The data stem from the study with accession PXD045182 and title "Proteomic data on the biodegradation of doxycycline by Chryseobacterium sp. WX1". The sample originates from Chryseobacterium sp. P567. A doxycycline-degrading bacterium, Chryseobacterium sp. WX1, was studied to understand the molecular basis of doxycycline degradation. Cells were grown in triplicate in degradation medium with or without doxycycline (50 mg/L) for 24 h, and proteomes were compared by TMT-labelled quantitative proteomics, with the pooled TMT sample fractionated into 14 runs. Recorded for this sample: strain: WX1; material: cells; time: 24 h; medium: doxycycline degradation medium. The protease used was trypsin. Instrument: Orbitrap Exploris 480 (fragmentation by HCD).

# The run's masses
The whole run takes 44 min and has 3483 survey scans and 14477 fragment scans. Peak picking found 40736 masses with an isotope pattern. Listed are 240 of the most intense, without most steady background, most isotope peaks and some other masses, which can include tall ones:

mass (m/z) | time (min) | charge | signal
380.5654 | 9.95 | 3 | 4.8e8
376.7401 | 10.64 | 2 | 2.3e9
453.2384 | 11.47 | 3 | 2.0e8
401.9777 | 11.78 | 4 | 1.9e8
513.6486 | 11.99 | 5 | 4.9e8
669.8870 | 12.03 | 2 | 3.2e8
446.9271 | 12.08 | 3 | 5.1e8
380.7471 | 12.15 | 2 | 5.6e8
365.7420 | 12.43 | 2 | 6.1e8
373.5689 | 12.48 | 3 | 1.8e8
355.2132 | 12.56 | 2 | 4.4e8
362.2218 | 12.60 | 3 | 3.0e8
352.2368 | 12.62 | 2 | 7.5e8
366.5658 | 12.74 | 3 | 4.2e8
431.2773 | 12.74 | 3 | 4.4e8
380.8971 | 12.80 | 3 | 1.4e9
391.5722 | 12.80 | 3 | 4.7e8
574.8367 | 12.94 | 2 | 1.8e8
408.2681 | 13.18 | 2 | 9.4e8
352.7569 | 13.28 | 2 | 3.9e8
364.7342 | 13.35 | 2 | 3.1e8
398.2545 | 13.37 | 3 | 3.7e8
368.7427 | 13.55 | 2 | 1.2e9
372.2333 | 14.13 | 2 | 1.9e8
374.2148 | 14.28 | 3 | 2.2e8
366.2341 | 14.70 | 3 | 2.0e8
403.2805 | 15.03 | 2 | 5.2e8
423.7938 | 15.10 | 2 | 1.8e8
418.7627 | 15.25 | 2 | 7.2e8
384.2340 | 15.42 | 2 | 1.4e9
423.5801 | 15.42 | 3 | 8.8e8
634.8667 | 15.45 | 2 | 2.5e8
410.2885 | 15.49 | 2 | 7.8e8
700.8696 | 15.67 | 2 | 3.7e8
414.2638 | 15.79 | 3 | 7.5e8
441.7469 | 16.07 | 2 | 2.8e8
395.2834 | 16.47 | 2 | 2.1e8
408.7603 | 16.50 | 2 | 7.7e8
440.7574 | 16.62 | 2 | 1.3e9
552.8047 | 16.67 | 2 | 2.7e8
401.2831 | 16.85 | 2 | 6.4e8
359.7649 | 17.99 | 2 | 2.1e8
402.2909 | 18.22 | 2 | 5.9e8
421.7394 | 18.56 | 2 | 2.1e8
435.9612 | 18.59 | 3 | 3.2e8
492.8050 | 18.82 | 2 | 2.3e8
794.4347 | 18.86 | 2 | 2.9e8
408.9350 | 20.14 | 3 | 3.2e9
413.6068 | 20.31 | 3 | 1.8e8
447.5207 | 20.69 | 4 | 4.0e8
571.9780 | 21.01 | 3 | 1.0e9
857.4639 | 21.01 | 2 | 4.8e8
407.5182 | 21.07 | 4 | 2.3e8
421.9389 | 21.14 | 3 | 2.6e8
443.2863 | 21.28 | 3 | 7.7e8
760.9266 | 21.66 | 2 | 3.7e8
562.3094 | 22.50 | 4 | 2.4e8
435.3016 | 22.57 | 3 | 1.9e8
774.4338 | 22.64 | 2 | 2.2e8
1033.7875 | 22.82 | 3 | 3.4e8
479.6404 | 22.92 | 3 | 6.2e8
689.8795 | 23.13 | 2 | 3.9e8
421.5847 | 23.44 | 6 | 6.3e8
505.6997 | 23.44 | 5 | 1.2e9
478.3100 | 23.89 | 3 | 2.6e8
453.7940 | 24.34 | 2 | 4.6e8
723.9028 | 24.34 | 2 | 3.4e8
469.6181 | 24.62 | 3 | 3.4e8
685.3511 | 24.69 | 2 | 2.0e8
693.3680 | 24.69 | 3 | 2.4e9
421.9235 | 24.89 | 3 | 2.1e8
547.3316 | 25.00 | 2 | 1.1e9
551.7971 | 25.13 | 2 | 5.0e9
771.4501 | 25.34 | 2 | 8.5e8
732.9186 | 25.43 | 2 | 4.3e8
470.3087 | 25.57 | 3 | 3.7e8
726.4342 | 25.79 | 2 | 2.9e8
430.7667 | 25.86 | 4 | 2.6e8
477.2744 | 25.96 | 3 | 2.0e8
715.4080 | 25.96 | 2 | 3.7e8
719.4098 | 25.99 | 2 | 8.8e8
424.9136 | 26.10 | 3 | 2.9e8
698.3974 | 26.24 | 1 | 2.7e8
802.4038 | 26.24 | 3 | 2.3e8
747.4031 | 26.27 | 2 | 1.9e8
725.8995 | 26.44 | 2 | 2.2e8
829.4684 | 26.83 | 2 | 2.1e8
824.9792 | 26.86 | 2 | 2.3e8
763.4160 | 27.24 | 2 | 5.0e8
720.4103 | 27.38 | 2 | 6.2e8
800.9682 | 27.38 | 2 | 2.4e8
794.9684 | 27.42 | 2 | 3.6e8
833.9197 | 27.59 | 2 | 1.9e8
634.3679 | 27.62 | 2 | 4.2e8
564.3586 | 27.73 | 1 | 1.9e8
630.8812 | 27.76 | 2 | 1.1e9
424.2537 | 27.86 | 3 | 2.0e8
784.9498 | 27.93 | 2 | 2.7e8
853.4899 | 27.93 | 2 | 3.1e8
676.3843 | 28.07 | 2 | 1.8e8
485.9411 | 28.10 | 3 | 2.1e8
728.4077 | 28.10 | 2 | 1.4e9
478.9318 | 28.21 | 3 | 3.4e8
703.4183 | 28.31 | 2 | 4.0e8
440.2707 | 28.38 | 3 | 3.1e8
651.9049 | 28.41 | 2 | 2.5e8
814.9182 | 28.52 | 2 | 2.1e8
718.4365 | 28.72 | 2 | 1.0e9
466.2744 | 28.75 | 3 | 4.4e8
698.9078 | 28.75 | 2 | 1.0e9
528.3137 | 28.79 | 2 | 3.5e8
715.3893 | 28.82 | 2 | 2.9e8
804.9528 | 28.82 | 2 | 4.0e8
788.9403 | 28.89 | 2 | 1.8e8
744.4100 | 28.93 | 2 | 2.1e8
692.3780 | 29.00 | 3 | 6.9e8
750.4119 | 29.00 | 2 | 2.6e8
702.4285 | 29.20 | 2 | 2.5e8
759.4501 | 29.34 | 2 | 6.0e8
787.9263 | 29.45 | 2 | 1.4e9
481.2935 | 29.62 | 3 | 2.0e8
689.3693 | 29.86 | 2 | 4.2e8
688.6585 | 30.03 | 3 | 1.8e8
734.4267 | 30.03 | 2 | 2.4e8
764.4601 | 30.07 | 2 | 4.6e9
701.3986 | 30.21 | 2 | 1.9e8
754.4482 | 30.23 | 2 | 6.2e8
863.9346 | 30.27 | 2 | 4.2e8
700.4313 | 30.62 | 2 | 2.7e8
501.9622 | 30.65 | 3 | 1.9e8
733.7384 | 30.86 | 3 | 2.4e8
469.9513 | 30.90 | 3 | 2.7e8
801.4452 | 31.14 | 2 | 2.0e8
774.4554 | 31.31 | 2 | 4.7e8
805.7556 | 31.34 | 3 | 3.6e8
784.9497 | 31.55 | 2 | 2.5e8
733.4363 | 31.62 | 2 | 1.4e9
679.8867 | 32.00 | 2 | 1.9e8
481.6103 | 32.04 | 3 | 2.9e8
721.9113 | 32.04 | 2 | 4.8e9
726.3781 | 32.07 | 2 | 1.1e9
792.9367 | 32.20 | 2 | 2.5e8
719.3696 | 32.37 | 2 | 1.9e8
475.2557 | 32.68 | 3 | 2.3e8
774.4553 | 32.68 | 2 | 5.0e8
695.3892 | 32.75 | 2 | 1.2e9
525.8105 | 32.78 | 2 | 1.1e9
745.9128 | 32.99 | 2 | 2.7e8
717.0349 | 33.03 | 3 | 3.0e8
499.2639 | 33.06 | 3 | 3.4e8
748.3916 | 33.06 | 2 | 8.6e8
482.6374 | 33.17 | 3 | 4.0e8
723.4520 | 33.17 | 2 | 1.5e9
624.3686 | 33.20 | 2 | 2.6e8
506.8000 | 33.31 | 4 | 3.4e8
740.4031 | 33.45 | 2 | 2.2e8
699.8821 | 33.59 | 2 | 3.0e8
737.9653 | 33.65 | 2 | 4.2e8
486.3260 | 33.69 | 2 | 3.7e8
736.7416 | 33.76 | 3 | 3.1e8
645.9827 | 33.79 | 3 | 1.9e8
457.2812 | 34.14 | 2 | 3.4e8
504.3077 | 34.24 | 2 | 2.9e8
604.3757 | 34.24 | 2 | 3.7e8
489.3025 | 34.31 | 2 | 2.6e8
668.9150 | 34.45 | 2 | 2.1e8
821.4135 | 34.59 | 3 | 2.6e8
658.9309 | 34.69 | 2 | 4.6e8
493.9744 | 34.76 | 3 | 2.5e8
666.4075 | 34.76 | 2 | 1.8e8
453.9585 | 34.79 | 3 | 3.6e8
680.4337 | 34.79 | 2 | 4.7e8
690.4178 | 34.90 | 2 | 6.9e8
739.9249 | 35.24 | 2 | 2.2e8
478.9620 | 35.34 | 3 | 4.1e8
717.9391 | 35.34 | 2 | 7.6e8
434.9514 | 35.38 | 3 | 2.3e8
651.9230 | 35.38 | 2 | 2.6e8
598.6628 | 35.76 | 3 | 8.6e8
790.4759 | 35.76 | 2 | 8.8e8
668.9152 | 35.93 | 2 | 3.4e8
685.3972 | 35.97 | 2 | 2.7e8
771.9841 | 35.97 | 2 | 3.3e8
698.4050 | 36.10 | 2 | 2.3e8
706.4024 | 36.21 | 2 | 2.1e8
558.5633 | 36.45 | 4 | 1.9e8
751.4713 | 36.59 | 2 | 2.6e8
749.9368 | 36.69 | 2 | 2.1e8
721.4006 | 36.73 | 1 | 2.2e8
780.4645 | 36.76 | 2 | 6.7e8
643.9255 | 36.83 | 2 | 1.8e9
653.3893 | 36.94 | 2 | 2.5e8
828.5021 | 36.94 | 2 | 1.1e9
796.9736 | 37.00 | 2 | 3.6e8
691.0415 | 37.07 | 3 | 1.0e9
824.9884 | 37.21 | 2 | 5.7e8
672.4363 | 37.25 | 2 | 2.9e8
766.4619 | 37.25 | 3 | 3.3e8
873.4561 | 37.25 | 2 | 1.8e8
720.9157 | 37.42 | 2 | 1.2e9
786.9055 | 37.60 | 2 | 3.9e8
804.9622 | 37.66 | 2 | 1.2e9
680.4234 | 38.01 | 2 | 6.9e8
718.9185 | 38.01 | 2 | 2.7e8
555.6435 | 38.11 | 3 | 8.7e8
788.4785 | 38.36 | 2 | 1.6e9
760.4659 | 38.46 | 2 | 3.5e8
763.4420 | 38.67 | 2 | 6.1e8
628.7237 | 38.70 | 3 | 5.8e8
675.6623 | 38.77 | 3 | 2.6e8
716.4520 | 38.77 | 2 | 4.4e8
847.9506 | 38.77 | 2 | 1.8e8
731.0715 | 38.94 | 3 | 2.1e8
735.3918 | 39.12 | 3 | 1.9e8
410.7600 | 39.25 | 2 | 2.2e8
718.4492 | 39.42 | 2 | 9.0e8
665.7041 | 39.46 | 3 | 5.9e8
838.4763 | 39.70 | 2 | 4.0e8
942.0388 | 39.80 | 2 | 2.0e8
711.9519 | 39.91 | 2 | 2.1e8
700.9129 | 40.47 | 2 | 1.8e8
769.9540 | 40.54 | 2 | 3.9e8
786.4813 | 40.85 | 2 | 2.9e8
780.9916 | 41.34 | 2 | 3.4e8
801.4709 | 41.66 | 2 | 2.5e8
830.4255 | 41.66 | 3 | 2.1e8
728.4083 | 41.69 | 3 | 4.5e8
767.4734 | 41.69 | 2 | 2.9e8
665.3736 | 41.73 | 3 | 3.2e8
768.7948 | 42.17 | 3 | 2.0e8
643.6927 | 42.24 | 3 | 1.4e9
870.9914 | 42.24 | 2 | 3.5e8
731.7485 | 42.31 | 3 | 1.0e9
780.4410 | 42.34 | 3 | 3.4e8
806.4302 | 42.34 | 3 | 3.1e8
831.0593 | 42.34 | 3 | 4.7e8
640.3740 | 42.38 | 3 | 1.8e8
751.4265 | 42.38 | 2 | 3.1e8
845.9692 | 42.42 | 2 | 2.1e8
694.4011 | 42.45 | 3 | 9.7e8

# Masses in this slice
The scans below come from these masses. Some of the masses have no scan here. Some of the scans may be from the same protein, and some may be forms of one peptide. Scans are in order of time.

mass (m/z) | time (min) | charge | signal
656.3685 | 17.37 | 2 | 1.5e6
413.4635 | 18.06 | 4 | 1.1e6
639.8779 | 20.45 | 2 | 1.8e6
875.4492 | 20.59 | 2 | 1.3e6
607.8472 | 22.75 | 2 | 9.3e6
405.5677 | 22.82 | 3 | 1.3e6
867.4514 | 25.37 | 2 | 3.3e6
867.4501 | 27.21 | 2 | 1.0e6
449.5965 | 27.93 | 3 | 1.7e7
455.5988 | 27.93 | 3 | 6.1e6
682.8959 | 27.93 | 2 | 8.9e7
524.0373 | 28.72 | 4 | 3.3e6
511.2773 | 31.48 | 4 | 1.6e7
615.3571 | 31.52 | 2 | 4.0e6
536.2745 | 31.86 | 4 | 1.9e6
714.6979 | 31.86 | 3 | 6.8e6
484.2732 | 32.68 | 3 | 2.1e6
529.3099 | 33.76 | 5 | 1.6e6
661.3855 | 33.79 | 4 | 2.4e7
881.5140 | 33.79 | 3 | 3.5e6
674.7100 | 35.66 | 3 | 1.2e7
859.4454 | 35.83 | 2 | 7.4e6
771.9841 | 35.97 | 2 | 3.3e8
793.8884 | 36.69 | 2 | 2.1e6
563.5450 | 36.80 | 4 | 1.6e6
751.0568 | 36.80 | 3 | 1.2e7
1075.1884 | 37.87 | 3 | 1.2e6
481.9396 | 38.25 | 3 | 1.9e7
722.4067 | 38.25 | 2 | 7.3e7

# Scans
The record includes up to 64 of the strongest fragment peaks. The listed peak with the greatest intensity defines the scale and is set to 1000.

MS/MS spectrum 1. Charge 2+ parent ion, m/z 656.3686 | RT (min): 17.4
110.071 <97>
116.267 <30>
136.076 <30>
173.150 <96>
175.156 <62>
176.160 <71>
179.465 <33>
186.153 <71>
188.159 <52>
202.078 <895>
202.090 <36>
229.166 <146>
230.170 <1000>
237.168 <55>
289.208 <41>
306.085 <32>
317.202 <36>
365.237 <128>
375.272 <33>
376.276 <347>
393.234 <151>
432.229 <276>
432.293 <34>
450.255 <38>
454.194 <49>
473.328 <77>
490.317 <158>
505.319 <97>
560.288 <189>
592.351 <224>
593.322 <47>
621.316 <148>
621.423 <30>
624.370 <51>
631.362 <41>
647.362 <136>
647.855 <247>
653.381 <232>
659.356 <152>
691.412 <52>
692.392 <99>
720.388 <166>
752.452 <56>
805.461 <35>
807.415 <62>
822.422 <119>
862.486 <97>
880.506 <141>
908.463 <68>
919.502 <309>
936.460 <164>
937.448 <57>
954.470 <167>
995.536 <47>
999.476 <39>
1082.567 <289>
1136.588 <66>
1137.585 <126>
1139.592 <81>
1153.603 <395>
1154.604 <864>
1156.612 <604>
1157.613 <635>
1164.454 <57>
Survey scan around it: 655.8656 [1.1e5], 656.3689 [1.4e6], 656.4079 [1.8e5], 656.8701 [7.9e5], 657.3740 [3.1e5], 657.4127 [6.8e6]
Annotated peaks:
  376.276 y1 +K(tmt)
  505.319 y2 +E
  592.351 y3 +S
  691.412 y4 +V
  805.461 y5 +N
  862.486 y6 +G
  919.502 y7 +G
  393.234 b1 +(tmt)-Y
  450.255 b2 +G
  621.316 b4 +GN
  720.388 b5 +V
  807.415 b6 +S
  936.460 b7 +E
  365.237 a1
  593.322 a4
  692.392 a5
  908.463 a7
  647.362 parent-H2O++
  647.855 parent-NH3++
  136.076 imm. Y
  230.170 cleaved tag
Proposed sequence: (tmt)-YGGNVSEK(tmt), probability 99%
From: GDP-perosamine synthase (EU348_05020, A0A411DJP1, Chryseobacterium indologenes)

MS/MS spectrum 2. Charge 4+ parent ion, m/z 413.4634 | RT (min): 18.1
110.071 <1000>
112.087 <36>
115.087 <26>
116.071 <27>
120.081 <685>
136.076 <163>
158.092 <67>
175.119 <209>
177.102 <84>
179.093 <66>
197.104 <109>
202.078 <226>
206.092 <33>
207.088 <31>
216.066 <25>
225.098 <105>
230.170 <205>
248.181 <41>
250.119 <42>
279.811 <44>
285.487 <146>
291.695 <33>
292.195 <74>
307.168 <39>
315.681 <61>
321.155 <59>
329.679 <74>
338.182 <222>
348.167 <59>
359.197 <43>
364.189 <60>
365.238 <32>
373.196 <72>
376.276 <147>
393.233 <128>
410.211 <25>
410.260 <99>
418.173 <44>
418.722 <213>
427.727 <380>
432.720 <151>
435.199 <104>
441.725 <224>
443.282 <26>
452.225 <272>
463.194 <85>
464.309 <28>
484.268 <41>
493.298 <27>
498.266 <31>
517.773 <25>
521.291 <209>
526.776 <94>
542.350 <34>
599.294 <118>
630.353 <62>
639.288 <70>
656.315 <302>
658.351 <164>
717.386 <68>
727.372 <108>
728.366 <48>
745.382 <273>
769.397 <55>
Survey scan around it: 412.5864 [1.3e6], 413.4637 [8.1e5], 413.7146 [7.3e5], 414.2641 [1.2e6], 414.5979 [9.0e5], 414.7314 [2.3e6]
Annotated peaks:
  175.119 y1 +R
  338.182 y2 +Y
  452.225 y3 +N
  599.294 y4 +F
  656.315 y5 +G
  769.397 y6 +I
  393.233 b1 +(tmt)-Y
  521.291 b2 +Q
  658.351 b3 +H
  329.679 b3++
  745.382 b4 +S
  373.196 b4++
  441.725 b5++ +H
  498.266 b6++ +I
  526.776 b7++ +G
  158.092 y1-NH3
  321.155 y2-NH3
  435.199 y3-NH3
  639.288 y5-NH3
  727.372 b4-H2O
  364.189 b4-H2O++
  432.720 b5-H2O++
  517.773 b7-H2O++
  365.238 a1
  493.298 a2
  630.353 a3
  717.386 a4
  197.104 HS-CO internal
  207.088 HS-H2O internal
  225.098 HS internal
  110.071 imm. H
  112.087 imm. R-NH3
  120.081 imm. F
  136.076 imm. Y
  230.170 cleaved tag
Proposed sequence: (tmt)-YQHSHIGFNYR, probability 99%
From: GDP-perosamine synthase (EU348_05020, A0A411DJP1, Chryseobacterium indologenes)

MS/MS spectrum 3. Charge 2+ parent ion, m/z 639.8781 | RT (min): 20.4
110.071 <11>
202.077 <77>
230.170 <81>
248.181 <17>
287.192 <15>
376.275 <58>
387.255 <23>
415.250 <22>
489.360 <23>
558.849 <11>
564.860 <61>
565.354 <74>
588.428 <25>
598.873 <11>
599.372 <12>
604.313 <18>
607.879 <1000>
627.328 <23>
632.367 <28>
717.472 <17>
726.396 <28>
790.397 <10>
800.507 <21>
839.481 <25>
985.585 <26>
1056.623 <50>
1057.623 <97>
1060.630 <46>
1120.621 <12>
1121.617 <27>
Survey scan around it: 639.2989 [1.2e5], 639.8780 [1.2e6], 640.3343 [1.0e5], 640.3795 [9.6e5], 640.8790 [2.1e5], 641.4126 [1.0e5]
Annotated peaks:
  376.275 y1 +K(tmt)
  489.360 y2 +L
  588.428 y3 +V
  717.472 y4 +E
  287.192 b1 +(tmt)-G
  415.250 b2 +Q
  790.397 b5 +M(ox)EV
  800.507 y5-CH4SO
  627.328 b4-CH4SO
  726.396 b5-CH4SO
  839.481 b6-CH4SO
  387.255 a2
  607.879 parent-CH4SO++
  230.170 cleaved tag
Proposed sequence: (tmt)-GQM(ox)EVLK(tmt), probability 90%
From: GDP-perosamine synthase (EU348_05020, A0A411DJP1, Chryseobacterium indologenes)

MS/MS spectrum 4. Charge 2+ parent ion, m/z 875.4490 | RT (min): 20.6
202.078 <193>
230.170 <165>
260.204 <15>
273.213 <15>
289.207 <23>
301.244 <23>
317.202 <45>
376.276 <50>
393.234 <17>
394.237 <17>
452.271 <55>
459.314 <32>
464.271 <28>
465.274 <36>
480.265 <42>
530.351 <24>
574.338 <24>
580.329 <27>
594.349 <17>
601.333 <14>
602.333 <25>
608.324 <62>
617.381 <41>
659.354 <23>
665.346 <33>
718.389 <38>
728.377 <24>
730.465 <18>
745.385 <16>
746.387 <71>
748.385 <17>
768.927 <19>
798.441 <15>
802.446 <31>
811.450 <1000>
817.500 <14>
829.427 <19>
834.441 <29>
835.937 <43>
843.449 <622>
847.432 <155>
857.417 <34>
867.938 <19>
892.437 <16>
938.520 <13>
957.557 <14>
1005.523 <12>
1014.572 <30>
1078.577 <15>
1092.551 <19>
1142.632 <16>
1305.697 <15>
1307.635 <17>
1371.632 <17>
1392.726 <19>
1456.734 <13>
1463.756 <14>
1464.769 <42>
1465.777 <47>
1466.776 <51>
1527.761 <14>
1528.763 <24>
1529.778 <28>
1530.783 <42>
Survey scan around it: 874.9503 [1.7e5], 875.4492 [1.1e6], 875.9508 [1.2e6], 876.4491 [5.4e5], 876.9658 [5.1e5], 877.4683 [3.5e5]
Annotated peaks:
  376.276 y1 +K(tmt)
  594.349 y3 +AM(ox)
  938.520 y7
  317.202 b1 +(tmt)-S
  480.265 b2 +Y
  608.324 b3 +Q
  665.346 b4 +G
  459.314 y2-CH4SO
  530.351 y3-CH4SO
  617.381 y4-CH4SO
  730.465 y5-CH4SO
  817.500 y6-CH4SO
  1078.577 y9-CH4SO
  748.385 b5-CH4SO
  892.437 b7-CH4SO
  1005.523 b8-CH4SO
  1092.551 b9-CH4SO
  289.207 a1
  452.271 a2
  580.329 a3
  843.449 parent-CH4SO++
  230.170 cleaved tag
Proposed sequence: (tmt)-SYQGM(ox)GSLSAM(ox)K(tmt), probability 90%
From: Inosine-5'-monophosphate dehydrogenase (guaB, A0A411DHV2, Chryseobacterium indologenes)

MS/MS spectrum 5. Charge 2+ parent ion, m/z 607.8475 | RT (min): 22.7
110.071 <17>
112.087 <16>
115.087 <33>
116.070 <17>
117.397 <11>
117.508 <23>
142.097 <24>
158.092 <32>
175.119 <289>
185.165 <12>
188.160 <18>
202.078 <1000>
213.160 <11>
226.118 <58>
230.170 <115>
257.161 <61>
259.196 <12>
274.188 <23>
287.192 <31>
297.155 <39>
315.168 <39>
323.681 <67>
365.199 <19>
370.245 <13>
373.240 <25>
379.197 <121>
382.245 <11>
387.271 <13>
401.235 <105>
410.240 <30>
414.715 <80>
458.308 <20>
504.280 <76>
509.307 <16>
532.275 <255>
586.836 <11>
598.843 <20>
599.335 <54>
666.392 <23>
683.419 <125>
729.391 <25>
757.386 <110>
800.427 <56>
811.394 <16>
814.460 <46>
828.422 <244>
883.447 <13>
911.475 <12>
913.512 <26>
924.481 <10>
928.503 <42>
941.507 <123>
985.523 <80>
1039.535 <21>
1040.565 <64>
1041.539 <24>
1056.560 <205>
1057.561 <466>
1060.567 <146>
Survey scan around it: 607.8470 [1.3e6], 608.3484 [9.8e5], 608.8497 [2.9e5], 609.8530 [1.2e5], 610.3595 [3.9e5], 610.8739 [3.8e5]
Annotated peaks:
  175.119 y1 +R
  274.188 y2 +V
  387.271 y3 +I
  458.308 y4 +A
  683.419 y6 +PQ
  814.460 y7 +M
  928.503 y8 +N
  287.192 b1 +(tmt)-G
  401.235 b2 +N
  532.275 b3 +M
  757.386 b5 +PQ
  828.422 b6 +A
  941.507 b7 +I
  1040.565 b8 +V
  158.092 y1-NH3
  257.161 y2-NH3
  370.245 y3-NH3
  666.392 y6-NH3
  911.475 y8-NH3
  811.394 b6-NH3
  924.481 b7-NH3
  259.196 a1
  373.240 a2
  504.280 a3
  729.391 a5
  800.427 a6
  913.512 a7
  598.843 parent-H2O++
  599.335 parent-NH3++
  297.155 PQA internal
  410.240 PQAI internal
  509.307 PQAIV internal
  112.087 imm. R-NH3
  230.170 cleaved tag
Proposed sequence: (tmt)-GNMPQAIVR, probability 99%
From: Gliding motility lipoprotein GldJ (gldJ, A0A411DIU1, Chryseobacterium indologenes)

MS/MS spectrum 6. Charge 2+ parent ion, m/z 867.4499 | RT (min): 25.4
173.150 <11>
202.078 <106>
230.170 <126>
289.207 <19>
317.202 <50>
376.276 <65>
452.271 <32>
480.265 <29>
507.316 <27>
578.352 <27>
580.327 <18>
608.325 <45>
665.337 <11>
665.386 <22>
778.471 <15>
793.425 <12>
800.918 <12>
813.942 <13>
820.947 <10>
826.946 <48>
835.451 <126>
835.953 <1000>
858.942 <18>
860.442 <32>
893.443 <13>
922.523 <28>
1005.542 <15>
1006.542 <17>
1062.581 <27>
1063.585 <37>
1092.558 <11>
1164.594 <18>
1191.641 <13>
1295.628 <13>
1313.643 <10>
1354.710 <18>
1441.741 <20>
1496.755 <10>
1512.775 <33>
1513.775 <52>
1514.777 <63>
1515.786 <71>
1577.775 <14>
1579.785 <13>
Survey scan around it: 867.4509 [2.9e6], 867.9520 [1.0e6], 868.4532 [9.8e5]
Compared with scan 4, the neutral mass is about 16.00 Da lighter. The peaks in common include scan 4's b1, b2, b3 and y1. Moved by the same mass: scan 4's y3 to 578.352, y7 to 922.523.
Annotated peaks:
  376.276 y1 +K(tmt)
  507.316 y2 +M
  578.352 y3 +A
  665.386 y4 +S
  778.471 y5 +L
  922.523 y7 +GS
  317.202 b1 +(tmt)-S
  480.265 b2 +Y
  608.325 b3 +Q
  1062.581 y9-CH4SO
  1092.558 b9-CH4SO
  289.207 a1
  452.271 a2
  580.327 a3
  835.451 parent-CH4SO++
  858.942 parent-NH3++
  230.170 cleaved tag
Proposed sequence: (tmt)-SYQGM(ox)GSLSAMK(tmt), probability 99%
From: Inosine-5'-monophosphate dehydrogenase (guaB, A0A411DHV2, Chryseobacterium indologenes)

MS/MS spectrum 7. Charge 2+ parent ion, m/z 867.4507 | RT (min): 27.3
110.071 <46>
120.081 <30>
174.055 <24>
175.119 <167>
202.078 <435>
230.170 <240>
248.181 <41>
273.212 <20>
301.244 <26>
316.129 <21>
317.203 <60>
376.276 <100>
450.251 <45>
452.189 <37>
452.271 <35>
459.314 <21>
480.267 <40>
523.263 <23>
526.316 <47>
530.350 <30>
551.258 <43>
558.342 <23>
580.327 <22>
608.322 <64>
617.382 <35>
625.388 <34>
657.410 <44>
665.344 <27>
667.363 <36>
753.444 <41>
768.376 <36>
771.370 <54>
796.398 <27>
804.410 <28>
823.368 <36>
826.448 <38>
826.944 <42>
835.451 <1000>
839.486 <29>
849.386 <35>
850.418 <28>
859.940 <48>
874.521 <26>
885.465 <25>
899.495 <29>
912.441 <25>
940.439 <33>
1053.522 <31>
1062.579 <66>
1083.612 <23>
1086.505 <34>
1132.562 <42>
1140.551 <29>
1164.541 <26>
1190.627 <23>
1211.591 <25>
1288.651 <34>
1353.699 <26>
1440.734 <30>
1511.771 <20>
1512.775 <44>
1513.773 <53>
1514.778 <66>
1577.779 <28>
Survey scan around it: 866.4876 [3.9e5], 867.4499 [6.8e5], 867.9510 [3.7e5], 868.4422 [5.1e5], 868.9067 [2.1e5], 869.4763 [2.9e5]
Same precursor as scan 6, but 2 min later. A modification may sit on another residue here, which would move the fragments between the two sites. Recurring here: that scan's b1, b2, b3 and y1.
Annotated peaks:
  376.276 y1 +K(tmt)
  317.203 b1 +(tmt)-S
  480.267 b2 +Y
  608.322 b3 +Q
  665.344 b4 +G
  940.439 b7 +MGS
  1053.522 b8 +L
  1140.551 b9 +S
  1211.591 b10 +A
  459.314 y2-CH4SO
  530.350 y3-CH4SO
  617.382 y4-CH4SO
  874.521 y7-CH4SO
  1062.579 y9-CH4SO
  1353.699 y11-CH4SO
  452.271 a2
  580.327 a3
  912.441 a7
  835.451 parent-CH4SO++
  230.170 cleaved tag
Proposed sequence: (tmt)-SYQGMGSLSAM(ox)K(tmt), probability 90%
From: Inosine-5'-monophosphate dehydrogenase (guaB, A0A411DHV2, Chryseobacterium indologenes)

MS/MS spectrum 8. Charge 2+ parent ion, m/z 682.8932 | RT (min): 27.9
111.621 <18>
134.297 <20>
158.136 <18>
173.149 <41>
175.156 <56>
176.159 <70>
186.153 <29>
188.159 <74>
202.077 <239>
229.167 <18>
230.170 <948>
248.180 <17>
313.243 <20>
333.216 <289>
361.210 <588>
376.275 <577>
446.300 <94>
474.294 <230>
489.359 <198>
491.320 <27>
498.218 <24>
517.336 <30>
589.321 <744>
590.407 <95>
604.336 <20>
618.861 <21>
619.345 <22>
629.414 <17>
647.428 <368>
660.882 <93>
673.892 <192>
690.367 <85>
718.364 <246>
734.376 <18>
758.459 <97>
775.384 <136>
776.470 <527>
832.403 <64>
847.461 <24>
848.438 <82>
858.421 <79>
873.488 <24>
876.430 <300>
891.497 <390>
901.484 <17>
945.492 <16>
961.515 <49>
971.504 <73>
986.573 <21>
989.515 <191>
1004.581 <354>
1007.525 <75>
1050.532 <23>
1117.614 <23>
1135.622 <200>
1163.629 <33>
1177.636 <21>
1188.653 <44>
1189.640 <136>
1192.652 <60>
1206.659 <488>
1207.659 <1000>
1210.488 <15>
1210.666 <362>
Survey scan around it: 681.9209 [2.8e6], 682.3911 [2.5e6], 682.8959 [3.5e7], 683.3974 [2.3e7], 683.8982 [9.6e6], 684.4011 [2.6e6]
Annotated peaks:
  376.275 y1 +K(tmt)
  489.359 y2 +I
  590.407 y3 +T
  647.428 y4 +G
  776.470 y5 +E
  891.497 y6 +D
  1004.581 y7 +I
  361.210 b1 +(tmt)-M
  474.294 b2 +I
  589.321 b3 +D
  718.364 b4 +E
  775.384 b5 +G
  876.430 b6 +T
  989.515 b7 +I
  629.414 y4-H2O
  758.459 y5-H2O
  873.488 y6-H2O
  986.573 y7-H2O
  858.421 b6-H2O
  971.504 b7-H2O
  333.216 a1
  446.300 a2
  690.367 a4
  848.438 a6
  673.892 parent-H2O++
  230.170 cleaved tag
Proposed sequence: (tmt)-MIDEGTIK(tmt), probability 98%
From: Gliding motility lipoprotein GldJ (gldJ, A0A411DIU1, Chryseobacterium indologenes)

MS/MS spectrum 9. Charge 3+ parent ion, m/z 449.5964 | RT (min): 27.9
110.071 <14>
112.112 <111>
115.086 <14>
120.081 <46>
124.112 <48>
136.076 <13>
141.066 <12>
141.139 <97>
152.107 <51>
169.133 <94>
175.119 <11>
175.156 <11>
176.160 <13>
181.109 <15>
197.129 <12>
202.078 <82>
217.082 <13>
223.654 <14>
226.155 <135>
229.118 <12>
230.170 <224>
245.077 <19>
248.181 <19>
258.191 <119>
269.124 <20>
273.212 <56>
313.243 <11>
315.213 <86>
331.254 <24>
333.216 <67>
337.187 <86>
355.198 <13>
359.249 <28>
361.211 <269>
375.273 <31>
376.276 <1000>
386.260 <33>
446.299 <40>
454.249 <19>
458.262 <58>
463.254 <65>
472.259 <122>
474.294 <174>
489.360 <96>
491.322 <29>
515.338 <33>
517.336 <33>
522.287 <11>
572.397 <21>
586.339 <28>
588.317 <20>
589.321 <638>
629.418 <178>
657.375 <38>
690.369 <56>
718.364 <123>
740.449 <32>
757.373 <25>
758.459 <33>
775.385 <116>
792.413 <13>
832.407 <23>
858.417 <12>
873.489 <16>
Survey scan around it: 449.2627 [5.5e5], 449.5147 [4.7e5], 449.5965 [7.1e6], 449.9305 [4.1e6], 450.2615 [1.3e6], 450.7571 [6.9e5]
Against scan 8, the neutral mass is about 18.00 Da lighter. Recurring here: that scan's b1, b2, b3, b4, b5, y1 and y2. Shifted by that mass: that scan's b6 to 858.417, y3 to 572.397, y4 to 629.418, y5 to 758.459, y6 to 873.489.
Annotated peaks:
  376.276 y1 +K(tmt)
  489.360 y2 +I
  572.397 y3 +T(-h2o)
  629.418 y4 +G
  315.213 y4++
  758.459 y5 +E
  873.489 y6 +D
  361.211 b1 +(tmt)-M
  474.294 b2 +I
  589.321 b3 +D
  718.364 b4 +E
  775.385 b5 +G
  858.417 b6 +T(-h2o)
  359.249 y1-NH3
  740.449 y5-H2O
  757.373 b5-H2O
  333.216 a1
  446.299 a2
  690.369 a4
  141.066 GT(-h2o) internal
  169.133 T(-h2o)I-CO internal
  197.129 T(-h2o)I internal
  217.082 DE-CO internal
  229.118 ID internal
  245.077 DE internal
  230.170 cleaved tag
Proposed sequence: (tmt)-MIDEGT(-h2o)IK(tmt), probability 90%
From: Gliding motility lipoprotein GldJ (gldJ, A0A411DIU1, Chryseobacterium indologenes)

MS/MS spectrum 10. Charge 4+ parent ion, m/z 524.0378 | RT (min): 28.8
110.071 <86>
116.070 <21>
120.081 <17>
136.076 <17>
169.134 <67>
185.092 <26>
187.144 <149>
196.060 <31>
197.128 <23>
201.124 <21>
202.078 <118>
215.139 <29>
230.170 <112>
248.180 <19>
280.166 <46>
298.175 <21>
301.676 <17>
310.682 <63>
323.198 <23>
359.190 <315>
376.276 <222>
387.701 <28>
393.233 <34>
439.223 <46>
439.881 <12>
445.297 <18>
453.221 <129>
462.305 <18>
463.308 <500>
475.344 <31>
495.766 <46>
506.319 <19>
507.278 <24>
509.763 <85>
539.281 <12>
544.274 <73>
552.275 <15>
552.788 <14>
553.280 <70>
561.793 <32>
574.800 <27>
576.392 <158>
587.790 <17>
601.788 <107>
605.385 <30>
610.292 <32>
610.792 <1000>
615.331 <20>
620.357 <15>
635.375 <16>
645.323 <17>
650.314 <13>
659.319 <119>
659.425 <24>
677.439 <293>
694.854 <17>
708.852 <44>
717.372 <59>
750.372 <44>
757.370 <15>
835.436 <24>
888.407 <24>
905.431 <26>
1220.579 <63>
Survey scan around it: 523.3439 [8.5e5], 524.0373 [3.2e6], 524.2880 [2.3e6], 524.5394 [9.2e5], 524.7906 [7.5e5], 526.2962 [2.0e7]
Annotated peaks:
  376.276 y1 +K(tmt)
  463.308 y2 +S
  576.392 y3 +L
  677.439 y4 +T
  301.676 b3++ +(tmt)-RSE
  717.372 b4 +N(deam)
  359.190 b4++
  387.701 b5++ +G
  905.431 b6 +M
  453.221 b6++
  509.763 b7++ +I
  553.280 b8++ +S
  1220.579 b9 +D
  610.792 b9++
  659.319 b10++ +P
  708.852 b11++ +V
  445.297 y2-H2O
  659.425 y4-H2O
  757.370 b5-NH3
  888.407 b6-NH3
  544.274 b8-H2O++
  601.788 b9-H2O++
  650.314 b10-H2O++
  750.372 b12-H2O++
  169.134 PV-CO internal
  187.144 TL-CO internal
  197.128 PV internal
  201.124 IS internal
  215.139 TL internal
  280.166 PVT-H2O internal
  298.175 PVT internal
  230.170 cleaved tag
Proposed sequence: (tmt)-RSEN(deam)GMISDPVTLSK(tmt), probability 99%
From: Inosine-5'-monophosphate dehydrogenase (guaB, A0A411DHV2, Chryseobacterium indologenes)

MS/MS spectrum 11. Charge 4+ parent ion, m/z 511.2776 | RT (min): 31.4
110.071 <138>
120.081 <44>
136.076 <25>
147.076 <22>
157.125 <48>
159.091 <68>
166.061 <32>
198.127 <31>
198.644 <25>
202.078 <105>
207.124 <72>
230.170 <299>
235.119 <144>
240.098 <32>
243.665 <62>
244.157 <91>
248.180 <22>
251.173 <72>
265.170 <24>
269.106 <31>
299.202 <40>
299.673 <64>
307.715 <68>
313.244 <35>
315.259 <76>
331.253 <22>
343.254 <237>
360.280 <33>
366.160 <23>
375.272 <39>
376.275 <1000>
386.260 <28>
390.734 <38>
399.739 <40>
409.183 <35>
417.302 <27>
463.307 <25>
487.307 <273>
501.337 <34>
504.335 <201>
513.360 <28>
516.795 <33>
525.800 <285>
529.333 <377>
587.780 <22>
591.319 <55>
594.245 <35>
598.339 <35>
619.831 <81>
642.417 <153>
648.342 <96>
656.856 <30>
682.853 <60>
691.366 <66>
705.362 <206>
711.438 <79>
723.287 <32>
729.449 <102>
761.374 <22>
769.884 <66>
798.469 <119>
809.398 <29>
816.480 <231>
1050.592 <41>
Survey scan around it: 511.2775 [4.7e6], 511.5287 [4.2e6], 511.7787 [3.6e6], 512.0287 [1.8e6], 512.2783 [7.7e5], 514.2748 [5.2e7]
Annotated peaks:
  376.275 y1 +K(tmt)
  504.335 y2 +Q
  343.254 b1 +(tmt)-I
  529.333 b2 +W
  642.417 b3 +L
  729.449 b4 +S
  816.480 b5 +S
  1050.592 b7 +PH
  525.800 b7++
  591.319 b8++ +M
  619.831 b9++ +G
  648.342 b10++ +G
  705.362 b11++ +N
  769.884 b12++ +E
  487.307 y2-NH3
  244.157 y2-NH3++
  711.438 b4-H2O
  798.469 b5-H2O
  516.795 b7-H2O++
  761.374 b12-NH3++
  315.259 a1
  501.337 a2
  207.124 PH-CO internal
  235.119 PH internal
  269.106 HM internal
  366.160 PHM internal
  409.183 SSPH internal
  594.245 PHMGGN internal
  110.071 imm. H
  159.091 imm. W
  230.170 cleaved tag
Proposed sequence: (tmt)-IWLSSPHMGGNEQK(tmt), probability 99%
From: GDP-perosamine synthase (EU348_05020, A0A411DJP1, Chryseobacterium indologenes)

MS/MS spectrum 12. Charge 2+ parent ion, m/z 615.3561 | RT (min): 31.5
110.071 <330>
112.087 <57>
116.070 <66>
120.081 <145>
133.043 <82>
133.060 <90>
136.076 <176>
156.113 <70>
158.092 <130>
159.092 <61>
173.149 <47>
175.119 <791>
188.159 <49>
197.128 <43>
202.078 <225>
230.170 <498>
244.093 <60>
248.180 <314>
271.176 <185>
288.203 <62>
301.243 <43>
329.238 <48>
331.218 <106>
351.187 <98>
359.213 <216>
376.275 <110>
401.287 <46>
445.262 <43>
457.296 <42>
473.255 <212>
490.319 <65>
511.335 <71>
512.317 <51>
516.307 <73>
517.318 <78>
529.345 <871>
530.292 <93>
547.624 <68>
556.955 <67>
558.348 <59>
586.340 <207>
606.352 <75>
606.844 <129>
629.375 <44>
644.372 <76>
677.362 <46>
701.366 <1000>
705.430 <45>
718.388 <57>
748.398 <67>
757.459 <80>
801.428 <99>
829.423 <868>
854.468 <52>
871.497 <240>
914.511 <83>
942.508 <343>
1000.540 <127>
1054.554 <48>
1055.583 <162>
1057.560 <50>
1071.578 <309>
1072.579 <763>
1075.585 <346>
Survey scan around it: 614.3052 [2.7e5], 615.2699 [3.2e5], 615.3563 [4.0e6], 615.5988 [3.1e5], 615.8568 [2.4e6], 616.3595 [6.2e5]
Annotated peaks:
  175.119 y1 +R
  288.203 y2 +L
  401.287 y3 +I
  529.345 y4 +Q
  644.372 y5 +D
  757.459 y6 +L
  871.497 y7 +N
  359.213 b1 +(tmt)-E
  473.255 b2 +N
  586.340 b3 +L
  701.366 b4 +D
  829.423 b5 +Q
  942.508 b6 +I
  1055.583 b7 +L
  158.092 y1-NH3
  271.176 y2-NH3
  511.335 y4-H2O
  512.317 y4-NH3
  854.468 y7-NH3
  331.218 a1
  445.262 a2
  558.348 a3
  801.428 a5
  914.511 a6
  606.352 parent-H2O++
  606.844 parent-NH3++
  244.093 DQ internal
  112.087 imm. R-NH3
  230.170 cleaved tag
Proposed sequence: (tmt)-ENLDQILR, probability 99%
From: ATP synthase subunit delta (atpH, A0A1Z3W0T4, Chryseobacterium indologenes)

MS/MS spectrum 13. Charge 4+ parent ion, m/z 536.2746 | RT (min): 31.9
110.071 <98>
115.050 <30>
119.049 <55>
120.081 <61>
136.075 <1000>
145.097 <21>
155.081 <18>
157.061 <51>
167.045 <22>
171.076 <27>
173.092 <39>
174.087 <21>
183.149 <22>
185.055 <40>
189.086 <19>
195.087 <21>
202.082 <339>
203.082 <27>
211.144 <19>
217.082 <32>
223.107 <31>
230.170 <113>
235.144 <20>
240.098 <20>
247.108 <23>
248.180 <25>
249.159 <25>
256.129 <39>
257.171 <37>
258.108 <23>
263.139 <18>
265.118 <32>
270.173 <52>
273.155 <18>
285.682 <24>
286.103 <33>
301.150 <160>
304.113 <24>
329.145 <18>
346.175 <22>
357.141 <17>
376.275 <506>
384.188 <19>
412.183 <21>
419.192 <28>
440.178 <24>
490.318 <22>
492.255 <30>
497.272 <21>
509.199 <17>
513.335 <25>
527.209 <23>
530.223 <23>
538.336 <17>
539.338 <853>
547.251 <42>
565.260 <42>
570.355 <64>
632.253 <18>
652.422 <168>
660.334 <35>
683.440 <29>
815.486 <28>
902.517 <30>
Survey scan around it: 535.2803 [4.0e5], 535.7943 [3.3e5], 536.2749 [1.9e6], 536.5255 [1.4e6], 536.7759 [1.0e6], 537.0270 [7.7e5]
Annotated peaks:
  376.275 y1 +K(tmt)
  539.338 y2 +Y
  270.173 y2++
  652.422 y3 +I
  815.486 y4 +Y
  902.517 y5 +S
  202.082 b2 +SN
  301.150 b3 +V
  565.260 b5 +YT
  185.055 b2-NH3
  547.251 b5-H2O
  660.334 b6-H2O
  174.087 a2
  273.155 a3
  145.097 TA-CO internal
  155.081 TA-H2O internal
  171.076 ST-H2O internal
  173.092 TA internal
  189.086 ST internal
  217.082 TD internal
  235.144 VY-CO internal
  247.108 YT-H2O internal
  263.139 VY internal
  265.118 YT internal
  286.103 TDS-H2O internal
  304.113 TDS internal
  136.075 imm. Y
  230.170 cleaved tag
Proposed sequence: SNVYTISSTATDSYIYK(tmt), probability 99%
From: Uncharacterized protein (EU348_04485, A0A411DJB3, Chryseobacterium indologenes)

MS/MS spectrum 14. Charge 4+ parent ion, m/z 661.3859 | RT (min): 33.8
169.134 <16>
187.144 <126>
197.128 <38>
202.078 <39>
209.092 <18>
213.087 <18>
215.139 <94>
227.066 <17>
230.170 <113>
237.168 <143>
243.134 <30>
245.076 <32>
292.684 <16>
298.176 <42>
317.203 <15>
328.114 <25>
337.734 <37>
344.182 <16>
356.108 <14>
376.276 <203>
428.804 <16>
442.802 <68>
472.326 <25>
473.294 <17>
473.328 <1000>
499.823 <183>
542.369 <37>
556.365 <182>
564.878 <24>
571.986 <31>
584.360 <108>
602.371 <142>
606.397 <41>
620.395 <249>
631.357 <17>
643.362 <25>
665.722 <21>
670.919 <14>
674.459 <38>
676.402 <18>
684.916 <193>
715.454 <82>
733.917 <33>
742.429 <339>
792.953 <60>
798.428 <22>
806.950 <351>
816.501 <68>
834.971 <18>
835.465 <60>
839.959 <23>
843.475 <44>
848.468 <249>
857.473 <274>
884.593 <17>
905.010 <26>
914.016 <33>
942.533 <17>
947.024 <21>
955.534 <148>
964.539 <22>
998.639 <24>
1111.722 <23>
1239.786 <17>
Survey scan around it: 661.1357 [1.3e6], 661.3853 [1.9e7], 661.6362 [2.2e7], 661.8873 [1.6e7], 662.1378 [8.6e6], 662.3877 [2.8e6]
Annotated peaks:
  376.276 y1 +K(tmt)
  473.328 y2 +P
  237.168 y2++
  602.371 y3 +E
  715.454 y4 +L
  816.501 y5 +T
  317.203 b1 +(tmt)-S
  674.459 b2 +K(tmt)
  337.734 b2++
  884.593 b4 +PI
  442.802 b4++
  998.639 b5 +N
  499.823 b5++
  1111.722 b6 +L
  556.365 b6++
  1239.786 b7 +Q
  620.395 b7++
  684.916 b8++ +E
  742.429 b9++ +D
  806.950 b10++ +E
  857.473 b11++ +T
  914.016 b12++ +L
  964.539 b13++ +T
  584.360 y3-H2O
  292.684 y3-H2O++
  676.402 b8-NH3++
  733.917 b9-NH3++
  848.468 b11-H2O++
  905.010 b12-H2O++
  955.534 b13-H2O++
  187.144 TL-CO internal
  197.128 TL-H2O internal
  215.139 TL internal
  227.066 ED-H2O internal
  243.134 LE internal
  245.076 ED internal
  344.182 ETL internal
  230.170 cleaved tag
Proposed sequence: (tmt)-SK(tmt)PINLQEDETLTLEPK(tmt), probability 99%
From: Tail-specific protease (EU348_19075, A0A411DS04, Chryseobacterium indologenes)

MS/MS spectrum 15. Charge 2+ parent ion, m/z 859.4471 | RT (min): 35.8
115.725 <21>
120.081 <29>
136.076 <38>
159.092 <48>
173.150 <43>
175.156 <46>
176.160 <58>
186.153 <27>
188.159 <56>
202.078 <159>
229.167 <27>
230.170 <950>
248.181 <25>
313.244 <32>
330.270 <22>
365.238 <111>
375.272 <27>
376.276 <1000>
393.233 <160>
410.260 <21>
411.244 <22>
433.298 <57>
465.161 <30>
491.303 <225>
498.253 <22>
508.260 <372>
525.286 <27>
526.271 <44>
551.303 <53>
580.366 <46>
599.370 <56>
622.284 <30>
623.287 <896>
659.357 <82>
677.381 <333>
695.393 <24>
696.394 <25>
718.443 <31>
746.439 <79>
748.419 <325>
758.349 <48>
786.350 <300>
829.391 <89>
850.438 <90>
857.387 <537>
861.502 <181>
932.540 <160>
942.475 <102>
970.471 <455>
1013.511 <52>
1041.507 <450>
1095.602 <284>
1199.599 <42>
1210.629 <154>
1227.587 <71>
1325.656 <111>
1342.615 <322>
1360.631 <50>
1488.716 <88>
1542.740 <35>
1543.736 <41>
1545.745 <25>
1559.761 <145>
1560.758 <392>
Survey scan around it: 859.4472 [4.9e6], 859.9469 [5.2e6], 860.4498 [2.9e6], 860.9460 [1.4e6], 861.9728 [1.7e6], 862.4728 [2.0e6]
Annotated peaks:
  376.276 y1 +K(tmt)
  491.303 y2 +D
  677.381 y3 +W
  748.419 y4 +A
  861.502 y5 +L
  932.540 y6 +A
  1095.602 y7 +Y
  1210.629 y8 +D
  1325.656 y9 +D
  393.233 b1 +(tmt)-Y
  508.260 b2 +D
  623.287 b3 +D
  786.350 b4 +Y
  857.387 b5 +A
  970.471 b6 +L
  1041.507 b7 +A
  1227.587 b8 +W
  1342.615 b9 +D
  365.238 a1
  829.391 a5
  942.475 a6
  1013.511 a7
  1199.599 a8
  850.438 parent-H2O++
  465.161 DDYA internal
  136.076 imm. Y
  159.092 imm. W
  230.170 cleaved tag
Proposed sequence: (tmt)-YDDYALAWDK(tmt), probability 99%
From: Tail-specific protease (EU348_19075, A0A411DS04, Chryseobacterium indologenes)

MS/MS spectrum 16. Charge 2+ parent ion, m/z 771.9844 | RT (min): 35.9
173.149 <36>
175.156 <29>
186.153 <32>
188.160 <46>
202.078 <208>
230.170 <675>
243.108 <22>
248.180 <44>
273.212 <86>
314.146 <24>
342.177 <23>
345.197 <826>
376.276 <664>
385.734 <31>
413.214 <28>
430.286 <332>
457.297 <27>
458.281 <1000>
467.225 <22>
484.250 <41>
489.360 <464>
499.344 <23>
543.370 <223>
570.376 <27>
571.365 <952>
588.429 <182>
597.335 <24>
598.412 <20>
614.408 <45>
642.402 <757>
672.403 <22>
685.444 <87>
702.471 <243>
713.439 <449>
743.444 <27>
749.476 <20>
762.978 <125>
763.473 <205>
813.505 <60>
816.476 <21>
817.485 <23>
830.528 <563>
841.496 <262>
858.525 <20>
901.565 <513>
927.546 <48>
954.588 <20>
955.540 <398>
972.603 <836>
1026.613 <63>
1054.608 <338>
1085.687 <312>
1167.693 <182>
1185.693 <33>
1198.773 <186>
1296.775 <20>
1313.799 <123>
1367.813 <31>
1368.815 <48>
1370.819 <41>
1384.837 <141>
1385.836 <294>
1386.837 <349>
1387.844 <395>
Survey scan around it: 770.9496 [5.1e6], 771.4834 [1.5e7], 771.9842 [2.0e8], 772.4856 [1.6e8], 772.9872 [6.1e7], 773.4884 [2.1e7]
Annotated peaks:
  376.276 y1 +K(tmt)
  489.360 y2 +L
  588.429 y3 +V
  702.471 y4 +N
  830.528 y6 +GA
  901.565 y7 +A
  972.603 y8 +A
  1085.687 y9 +I
  1198.773 y10 +L
  345.197 b1 +(tmt)-D
  458.281 b2 +L
  571.365 b3 +I
  642.402 b4 +A
  713.439 b5 +A
  841.496 b7 +GA
  955.540 b8 +N
  1054.608 b9 +V
  1167.693 b10 +L
  685.444 y4-NH3
  813.505 y6-NH3
  430.286 a2
  543.370 a3
  614.408 a4
  927.546 a8
  1026.613 a9
  762.978 parent-H2O++
  763.473 parent-NH3++
  243.108 GAN internal
  314.146 AGAN internal
  342.177 GANV internal
  230.170 cleaved tag
Proposed sequence: (tmt)-DLIAAGANVLK(tmt), probability 99%
From: Inosine-5'-monophosphate dehydrogenase (guaB, A0A411DHV2, Chryseobacterium indologenes)

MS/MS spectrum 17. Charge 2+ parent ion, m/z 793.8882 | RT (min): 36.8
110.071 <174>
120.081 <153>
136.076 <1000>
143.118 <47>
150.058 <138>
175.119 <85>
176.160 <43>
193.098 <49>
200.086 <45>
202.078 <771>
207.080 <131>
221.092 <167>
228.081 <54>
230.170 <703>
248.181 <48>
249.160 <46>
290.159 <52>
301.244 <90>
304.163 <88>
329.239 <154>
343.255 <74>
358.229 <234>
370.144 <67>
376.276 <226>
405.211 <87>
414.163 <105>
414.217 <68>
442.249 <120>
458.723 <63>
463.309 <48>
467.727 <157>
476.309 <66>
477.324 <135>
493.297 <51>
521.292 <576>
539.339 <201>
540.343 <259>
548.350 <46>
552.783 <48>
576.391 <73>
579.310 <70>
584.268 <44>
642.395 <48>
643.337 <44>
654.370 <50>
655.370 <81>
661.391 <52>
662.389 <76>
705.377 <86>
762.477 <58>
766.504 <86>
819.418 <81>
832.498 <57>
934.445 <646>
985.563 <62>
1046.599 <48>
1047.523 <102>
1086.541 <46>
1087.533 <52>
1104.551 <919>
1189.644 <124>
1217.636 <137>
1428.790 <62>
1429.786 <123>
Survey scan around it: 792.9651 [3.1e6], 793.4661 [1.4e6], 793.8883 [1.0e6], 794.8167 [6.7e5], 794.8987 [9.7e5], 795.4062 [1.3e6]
Annotated peaks:
  150.058 y1 +M
  207.080 y2 +G
  370.144 y3 +Y
  358.229 b1 +(tmt)-Q
  521.292 b2 +Y
  705.377 b4 +PS
  819.418 b5 +N
  934.445 b6 +D
  1047.523 b7 +L
  1104.551 b8 +G
  1217.636 b9 +I
  1086.541 b8-H2O
  1087.533 b8-NH3
  493.297 a2
  1189.644 a9
  193.098 YG-CO internal
  221.092 YG internal
  414.163 PSND internal
  584.268 PSNDLG internal
  136.076 imm. Y
  230.170 cleaved tag
Proposed sequence: (tmt)-QYPSNDLGIYGM, probability 99%
From: Gliding motility lipoprotein GldJ (gldJ, A0A411DIU1, Chryseobacterium indologenes)

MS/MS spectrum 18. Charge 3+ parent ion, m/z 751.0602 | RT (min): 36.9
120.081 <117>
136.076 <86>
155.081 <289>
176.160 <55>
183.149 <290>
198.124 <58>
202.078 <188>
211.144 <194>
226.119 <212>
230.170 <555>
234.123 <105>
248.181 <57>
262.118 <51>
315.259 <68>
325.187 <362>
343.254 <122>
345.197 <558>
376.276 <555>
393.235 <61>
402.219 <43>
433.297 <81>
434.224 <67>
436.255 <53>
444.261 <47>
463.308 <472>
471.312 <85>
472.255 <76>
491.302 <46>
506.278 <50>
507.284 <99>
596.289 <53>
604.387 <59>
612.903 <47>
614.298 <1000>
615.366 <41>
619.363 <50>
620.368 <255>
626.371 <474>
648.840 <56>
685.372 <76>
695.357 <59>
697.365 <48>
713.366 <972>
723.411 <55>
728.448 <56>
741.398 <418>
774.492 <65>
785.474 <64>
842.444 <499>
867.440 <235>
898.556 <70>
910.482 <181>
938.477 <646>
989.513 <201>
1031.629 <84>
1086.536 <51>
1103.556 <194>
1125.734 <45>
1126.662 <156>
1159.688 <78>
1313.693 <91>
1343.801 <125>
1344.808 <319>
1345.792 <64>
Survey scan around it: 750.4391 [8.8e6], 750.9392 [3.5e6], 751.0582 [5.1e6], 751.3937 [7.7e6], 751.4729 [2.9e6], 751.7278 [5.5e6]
Annotated peaks:
  376.276 y1 +K(tmt)
  463.308 y2 +S
  626.371 y3 +Y
  741.398 y4 +D
  842.444 y5 +T
  989.513 y6 +F
  1103.556 y7 +N
  1313.693 y9 +PL
  345.197 b1 +(tmt)-N(deam)
  402.219 b2 +G
  614.298 b4 +PD
  713.366 b5 +V
  867.440 b7 +PG
  938.477 b8 +A
  1086.536 y7-NH3
  648.840 y9-NH3++
  596.289 b4-H2O
  695.357 b5-H2O
  685.372 a5
  910.482 a8
  155.081 GP internal
  183.149 PL-CO internal
  211.144 PL internal
  226.119 PGA internal
  234.123 NF-CO internal
  262.118 NF internal
  325.187 PLN internal
  436.255 PGAPL internal
  472.255 PLNF internal
  120.081 imm. F
  136.076 imm. Y
  230.170 cleaved tag
Proposed sequence: (tmt)-N(deam)GPDVPGAPLNFTDYSK(tmt), probability 99%
From: DUF4595 domain-containing protein (EU348_17445, A0A411DR71, Chryseobacterium indologenes)

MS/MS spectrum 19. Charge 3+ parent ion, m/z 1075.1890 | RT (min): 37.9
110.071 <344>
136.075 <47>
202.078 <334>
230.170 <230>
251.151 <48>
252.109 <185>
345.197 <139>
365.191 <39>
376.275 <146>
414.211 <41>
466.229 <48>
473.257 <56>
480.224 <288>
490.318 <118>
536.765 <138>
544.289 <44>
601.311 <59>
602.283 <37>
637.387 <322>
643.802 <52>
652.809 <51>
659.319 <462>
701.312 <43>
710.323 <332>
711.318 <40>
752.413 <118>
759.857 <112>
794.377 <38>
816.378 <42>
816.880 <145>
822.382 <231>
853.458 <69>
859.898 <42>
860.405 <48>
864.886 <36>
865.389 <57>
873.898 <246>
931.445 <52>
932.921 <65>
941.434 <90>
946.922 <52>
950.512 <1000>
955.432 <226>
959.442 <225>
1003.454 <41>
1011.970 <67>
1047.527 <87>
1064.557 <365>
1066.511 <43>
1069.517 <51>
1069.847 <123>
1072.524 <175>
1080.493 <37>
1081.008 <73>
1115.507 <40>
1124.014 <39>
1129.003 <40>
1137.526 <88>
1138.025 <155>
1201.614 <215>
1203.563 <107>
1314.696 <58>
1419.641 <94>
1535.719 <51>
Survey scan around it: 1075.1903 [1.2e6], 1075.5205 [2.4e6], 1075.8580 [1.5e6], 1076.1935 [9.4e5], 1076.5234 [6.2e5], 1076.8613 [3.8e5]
Annotated peaks: no ion series assigned
Proposed sequence: no peptide assigned

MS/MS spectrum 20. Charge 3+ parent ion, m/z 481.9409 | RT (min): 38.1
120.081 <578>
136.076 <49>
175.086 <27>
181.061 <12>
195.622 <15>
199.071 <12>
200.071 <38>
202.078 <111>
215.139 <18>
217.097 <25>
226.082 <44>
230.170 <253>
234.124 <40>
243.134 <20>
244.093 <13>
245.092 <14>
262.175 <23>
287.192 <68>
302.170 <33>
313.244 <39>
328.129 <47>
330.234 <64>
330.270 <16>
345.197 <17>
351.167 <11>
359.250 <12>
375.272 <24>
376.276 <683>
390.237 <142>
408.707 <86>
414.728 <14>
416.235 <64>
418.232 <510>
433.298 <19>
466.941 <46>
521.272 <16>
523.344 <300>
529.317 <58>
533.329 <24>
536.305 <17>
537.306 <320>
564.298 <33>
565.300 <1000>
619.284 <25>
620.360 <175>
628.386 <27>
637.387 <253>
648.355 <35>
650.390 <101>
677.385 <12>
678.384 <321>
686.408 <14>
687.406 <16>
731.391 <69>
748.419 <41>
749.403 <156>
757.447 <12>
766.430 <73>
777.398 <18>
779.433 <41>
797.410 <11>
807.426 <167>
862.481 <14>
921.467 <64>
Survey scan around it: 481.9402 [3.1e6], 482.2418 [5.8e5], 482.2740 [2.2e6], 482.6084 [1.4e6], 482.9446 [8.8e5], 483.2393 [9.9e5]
Annotated peaks:
  376.276 y1 +K(tmt)
  523.344 y2 +F
  262.175 y2++
  637.387 y3 +N
  766.430 y4 +E
  287.192 b1 +(tmt)-G
  418.232 b2 +M
  565.300 b3 +F
  678.384 b4 +L
  807.426 b5 +E
  921.467 b6 +N
  359.250 y1-NH3
  620.360 y3-NH3
  748.419 y4-H2O
  749.403 y4-NH3
  862.481 y5-NH3
  390.237 a2
  537.306 a3
  650.390 a4
  779.433 a5
  215.139 LE-CO internal
  226.082 EN-H2O internal
  243.134 LE internal
  244.093 EN internal
  120.081 imm. F
  230.170 cleaved tag
Proposed sequence: (tmt)-GMFLENFK(tmt), probability 99%
From: Gliding motility lipoprotein GldJ (gldJ, A0A411DIU1, Chryseobacterium indologenes)

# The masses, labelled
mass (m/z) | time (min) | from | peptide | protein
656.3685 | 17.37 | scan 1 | (tmt)-YGGNVSEK(tmt) | GDP-perosamine synthase (A0A411DJP1)
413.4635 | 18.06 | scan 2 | (tmt)-YQHSHIGFNYR | GDP-perosamine synthase (A0A411DJP1)
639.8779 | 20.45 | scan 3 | (tmt)-GQM(ox)EVLK(tmt) | GDP-perosamine synthase (A0A411DJP1)
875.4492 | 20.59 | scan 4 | (tmt)-SYQGM(ox)GSLSAM(ox)K(tmt) | guaB
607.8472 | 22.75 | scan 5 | (tmt)-GNMPQAIVR | gldJ
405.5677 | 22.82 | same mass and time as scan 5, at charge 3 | (tmt)-GNMPQAIVR | gldJ
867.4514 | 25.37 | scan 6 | (tmt)-SYQGM(ox)GSLSAMK(tmt) | guaB
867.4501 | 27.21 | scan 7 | (tmt)-SYQGMGSLSAM(ox)K(tmt) | guaB
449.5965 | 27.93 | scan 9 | (tmt)-MIDEGT(-h2o)IK(tmt) | gldJ
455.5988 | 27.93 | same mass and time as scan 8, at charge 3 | (tmt)-MIDEGTIK(tmt) | gldJ
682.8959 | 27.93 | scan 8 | (tmt)-MIDEGTIK(tmt) | gldJ
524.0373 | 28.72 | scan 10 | (tmt)-RSEN(deam)GMISDPVTLSK(tmt) | guaB
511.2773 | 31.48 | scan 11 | (tmt)-IWLSSPHMGGNEQK(tmt) | GDP-perosamine synthase (A0A411DJP1)
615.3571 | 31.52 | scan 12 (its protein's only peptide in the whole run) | (tmt)-ENLDQILR | atpH (rests on one peptide)
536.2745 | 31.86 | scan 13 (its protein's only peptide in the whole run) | SNVYTISSTATDSYIYK(tmt) | Uncharacterized protein (A0A411DJB3) (rests on one peptide)
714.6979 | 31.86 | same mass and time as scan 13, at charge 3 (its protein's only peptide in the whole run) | SNVYTISSTATDSYIYK(tmt) | Uncharacterized protein (A0A411DJB3) (rests on one peptide)
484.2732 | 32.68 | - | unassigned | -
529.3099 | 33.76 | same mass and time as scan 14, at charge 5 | (tmt)-SK(tmt)PINLQEDETLTLEPK(tmt) | Tail-specific protease (A0A411DS04)
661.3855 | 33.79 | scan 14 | (tmt)-SK(tmt)PINLQEDETLTLEPK(tmt) | Tail-specific protease (A0A411DS04)
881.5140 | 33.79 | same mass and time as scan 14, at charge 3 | (tmt)-SK(tmt)PINLQEDETLTLEPK(tmt) | Tail-specific protease (A0A411DS04)
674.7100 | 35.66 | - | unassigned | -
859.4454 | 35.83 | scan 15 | (tmt)-YDDYALAWDK(tmt) | Tail-specific protease (A0A411DS04)
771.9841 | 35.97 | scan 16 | (tmt)-DLIAAGANVLK(tmt) | guaB
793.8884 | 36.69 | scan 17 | (tmt)-QYPSNDLGIYGM | gldJ
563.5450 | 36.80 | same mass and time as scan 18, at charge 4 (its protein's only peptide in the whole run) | (tmt)-N(deam)GPDVPGAPLNFTDYSK(tmt) | DUF4595 domain-containing protein (A0A411DR71) (rests on one peptide)
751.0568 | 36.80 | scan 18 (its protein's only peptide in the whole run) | (tmt)-N(deam)GPDVPGAPLNFTDYSK(tmt) | DUF4595 domain-containing protein (A0A411DR71) (rests on one peptide)
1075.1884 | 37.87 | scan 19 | unassigned | -
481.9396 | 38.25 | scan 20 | (tmt)-GMFLENFK(tmt) | gldJ
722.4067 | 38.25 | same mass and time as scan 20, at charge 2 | (tmt)-GMFLENFK(tmt) | gldJ

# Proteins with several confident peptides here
- Scans 1, 2, 3 and 11: 4 peptides of GDP-perosamine synthase (EU348_05020, A0A411DJP1, Chryseobacterium indologenes). These scans cover residues 5-18, 226-236, 247-253 and 339-346 of its 378 residues.
- Scans 4, 6, 7, 10 and 16: 3 peptides of Inosine-5'-monophosphate dehydrogenase (guaB, A0A411DHV2, Chryseobacterium indologenes). These scans cover residues 91-105, 288-298 and 386-397 of its 486 residues.
- Scans 5, 8, 9, 17 and 20: 4 peptides of Gliding motility lipoprotein GldJ (gldJ, A0A411DIU1, Chryseobacterium indologenes). These scans cover residues 304-311, 336-347, 375-383 and 391-398 of its 533 residues.
- Scans 14 and 15: 2 peptides of Tail-specific protease (EU348_19075, A0A411DS04, Chryseobacterium indologenes). These scans cover residues 127-143 and 570-579 of its 709 residues.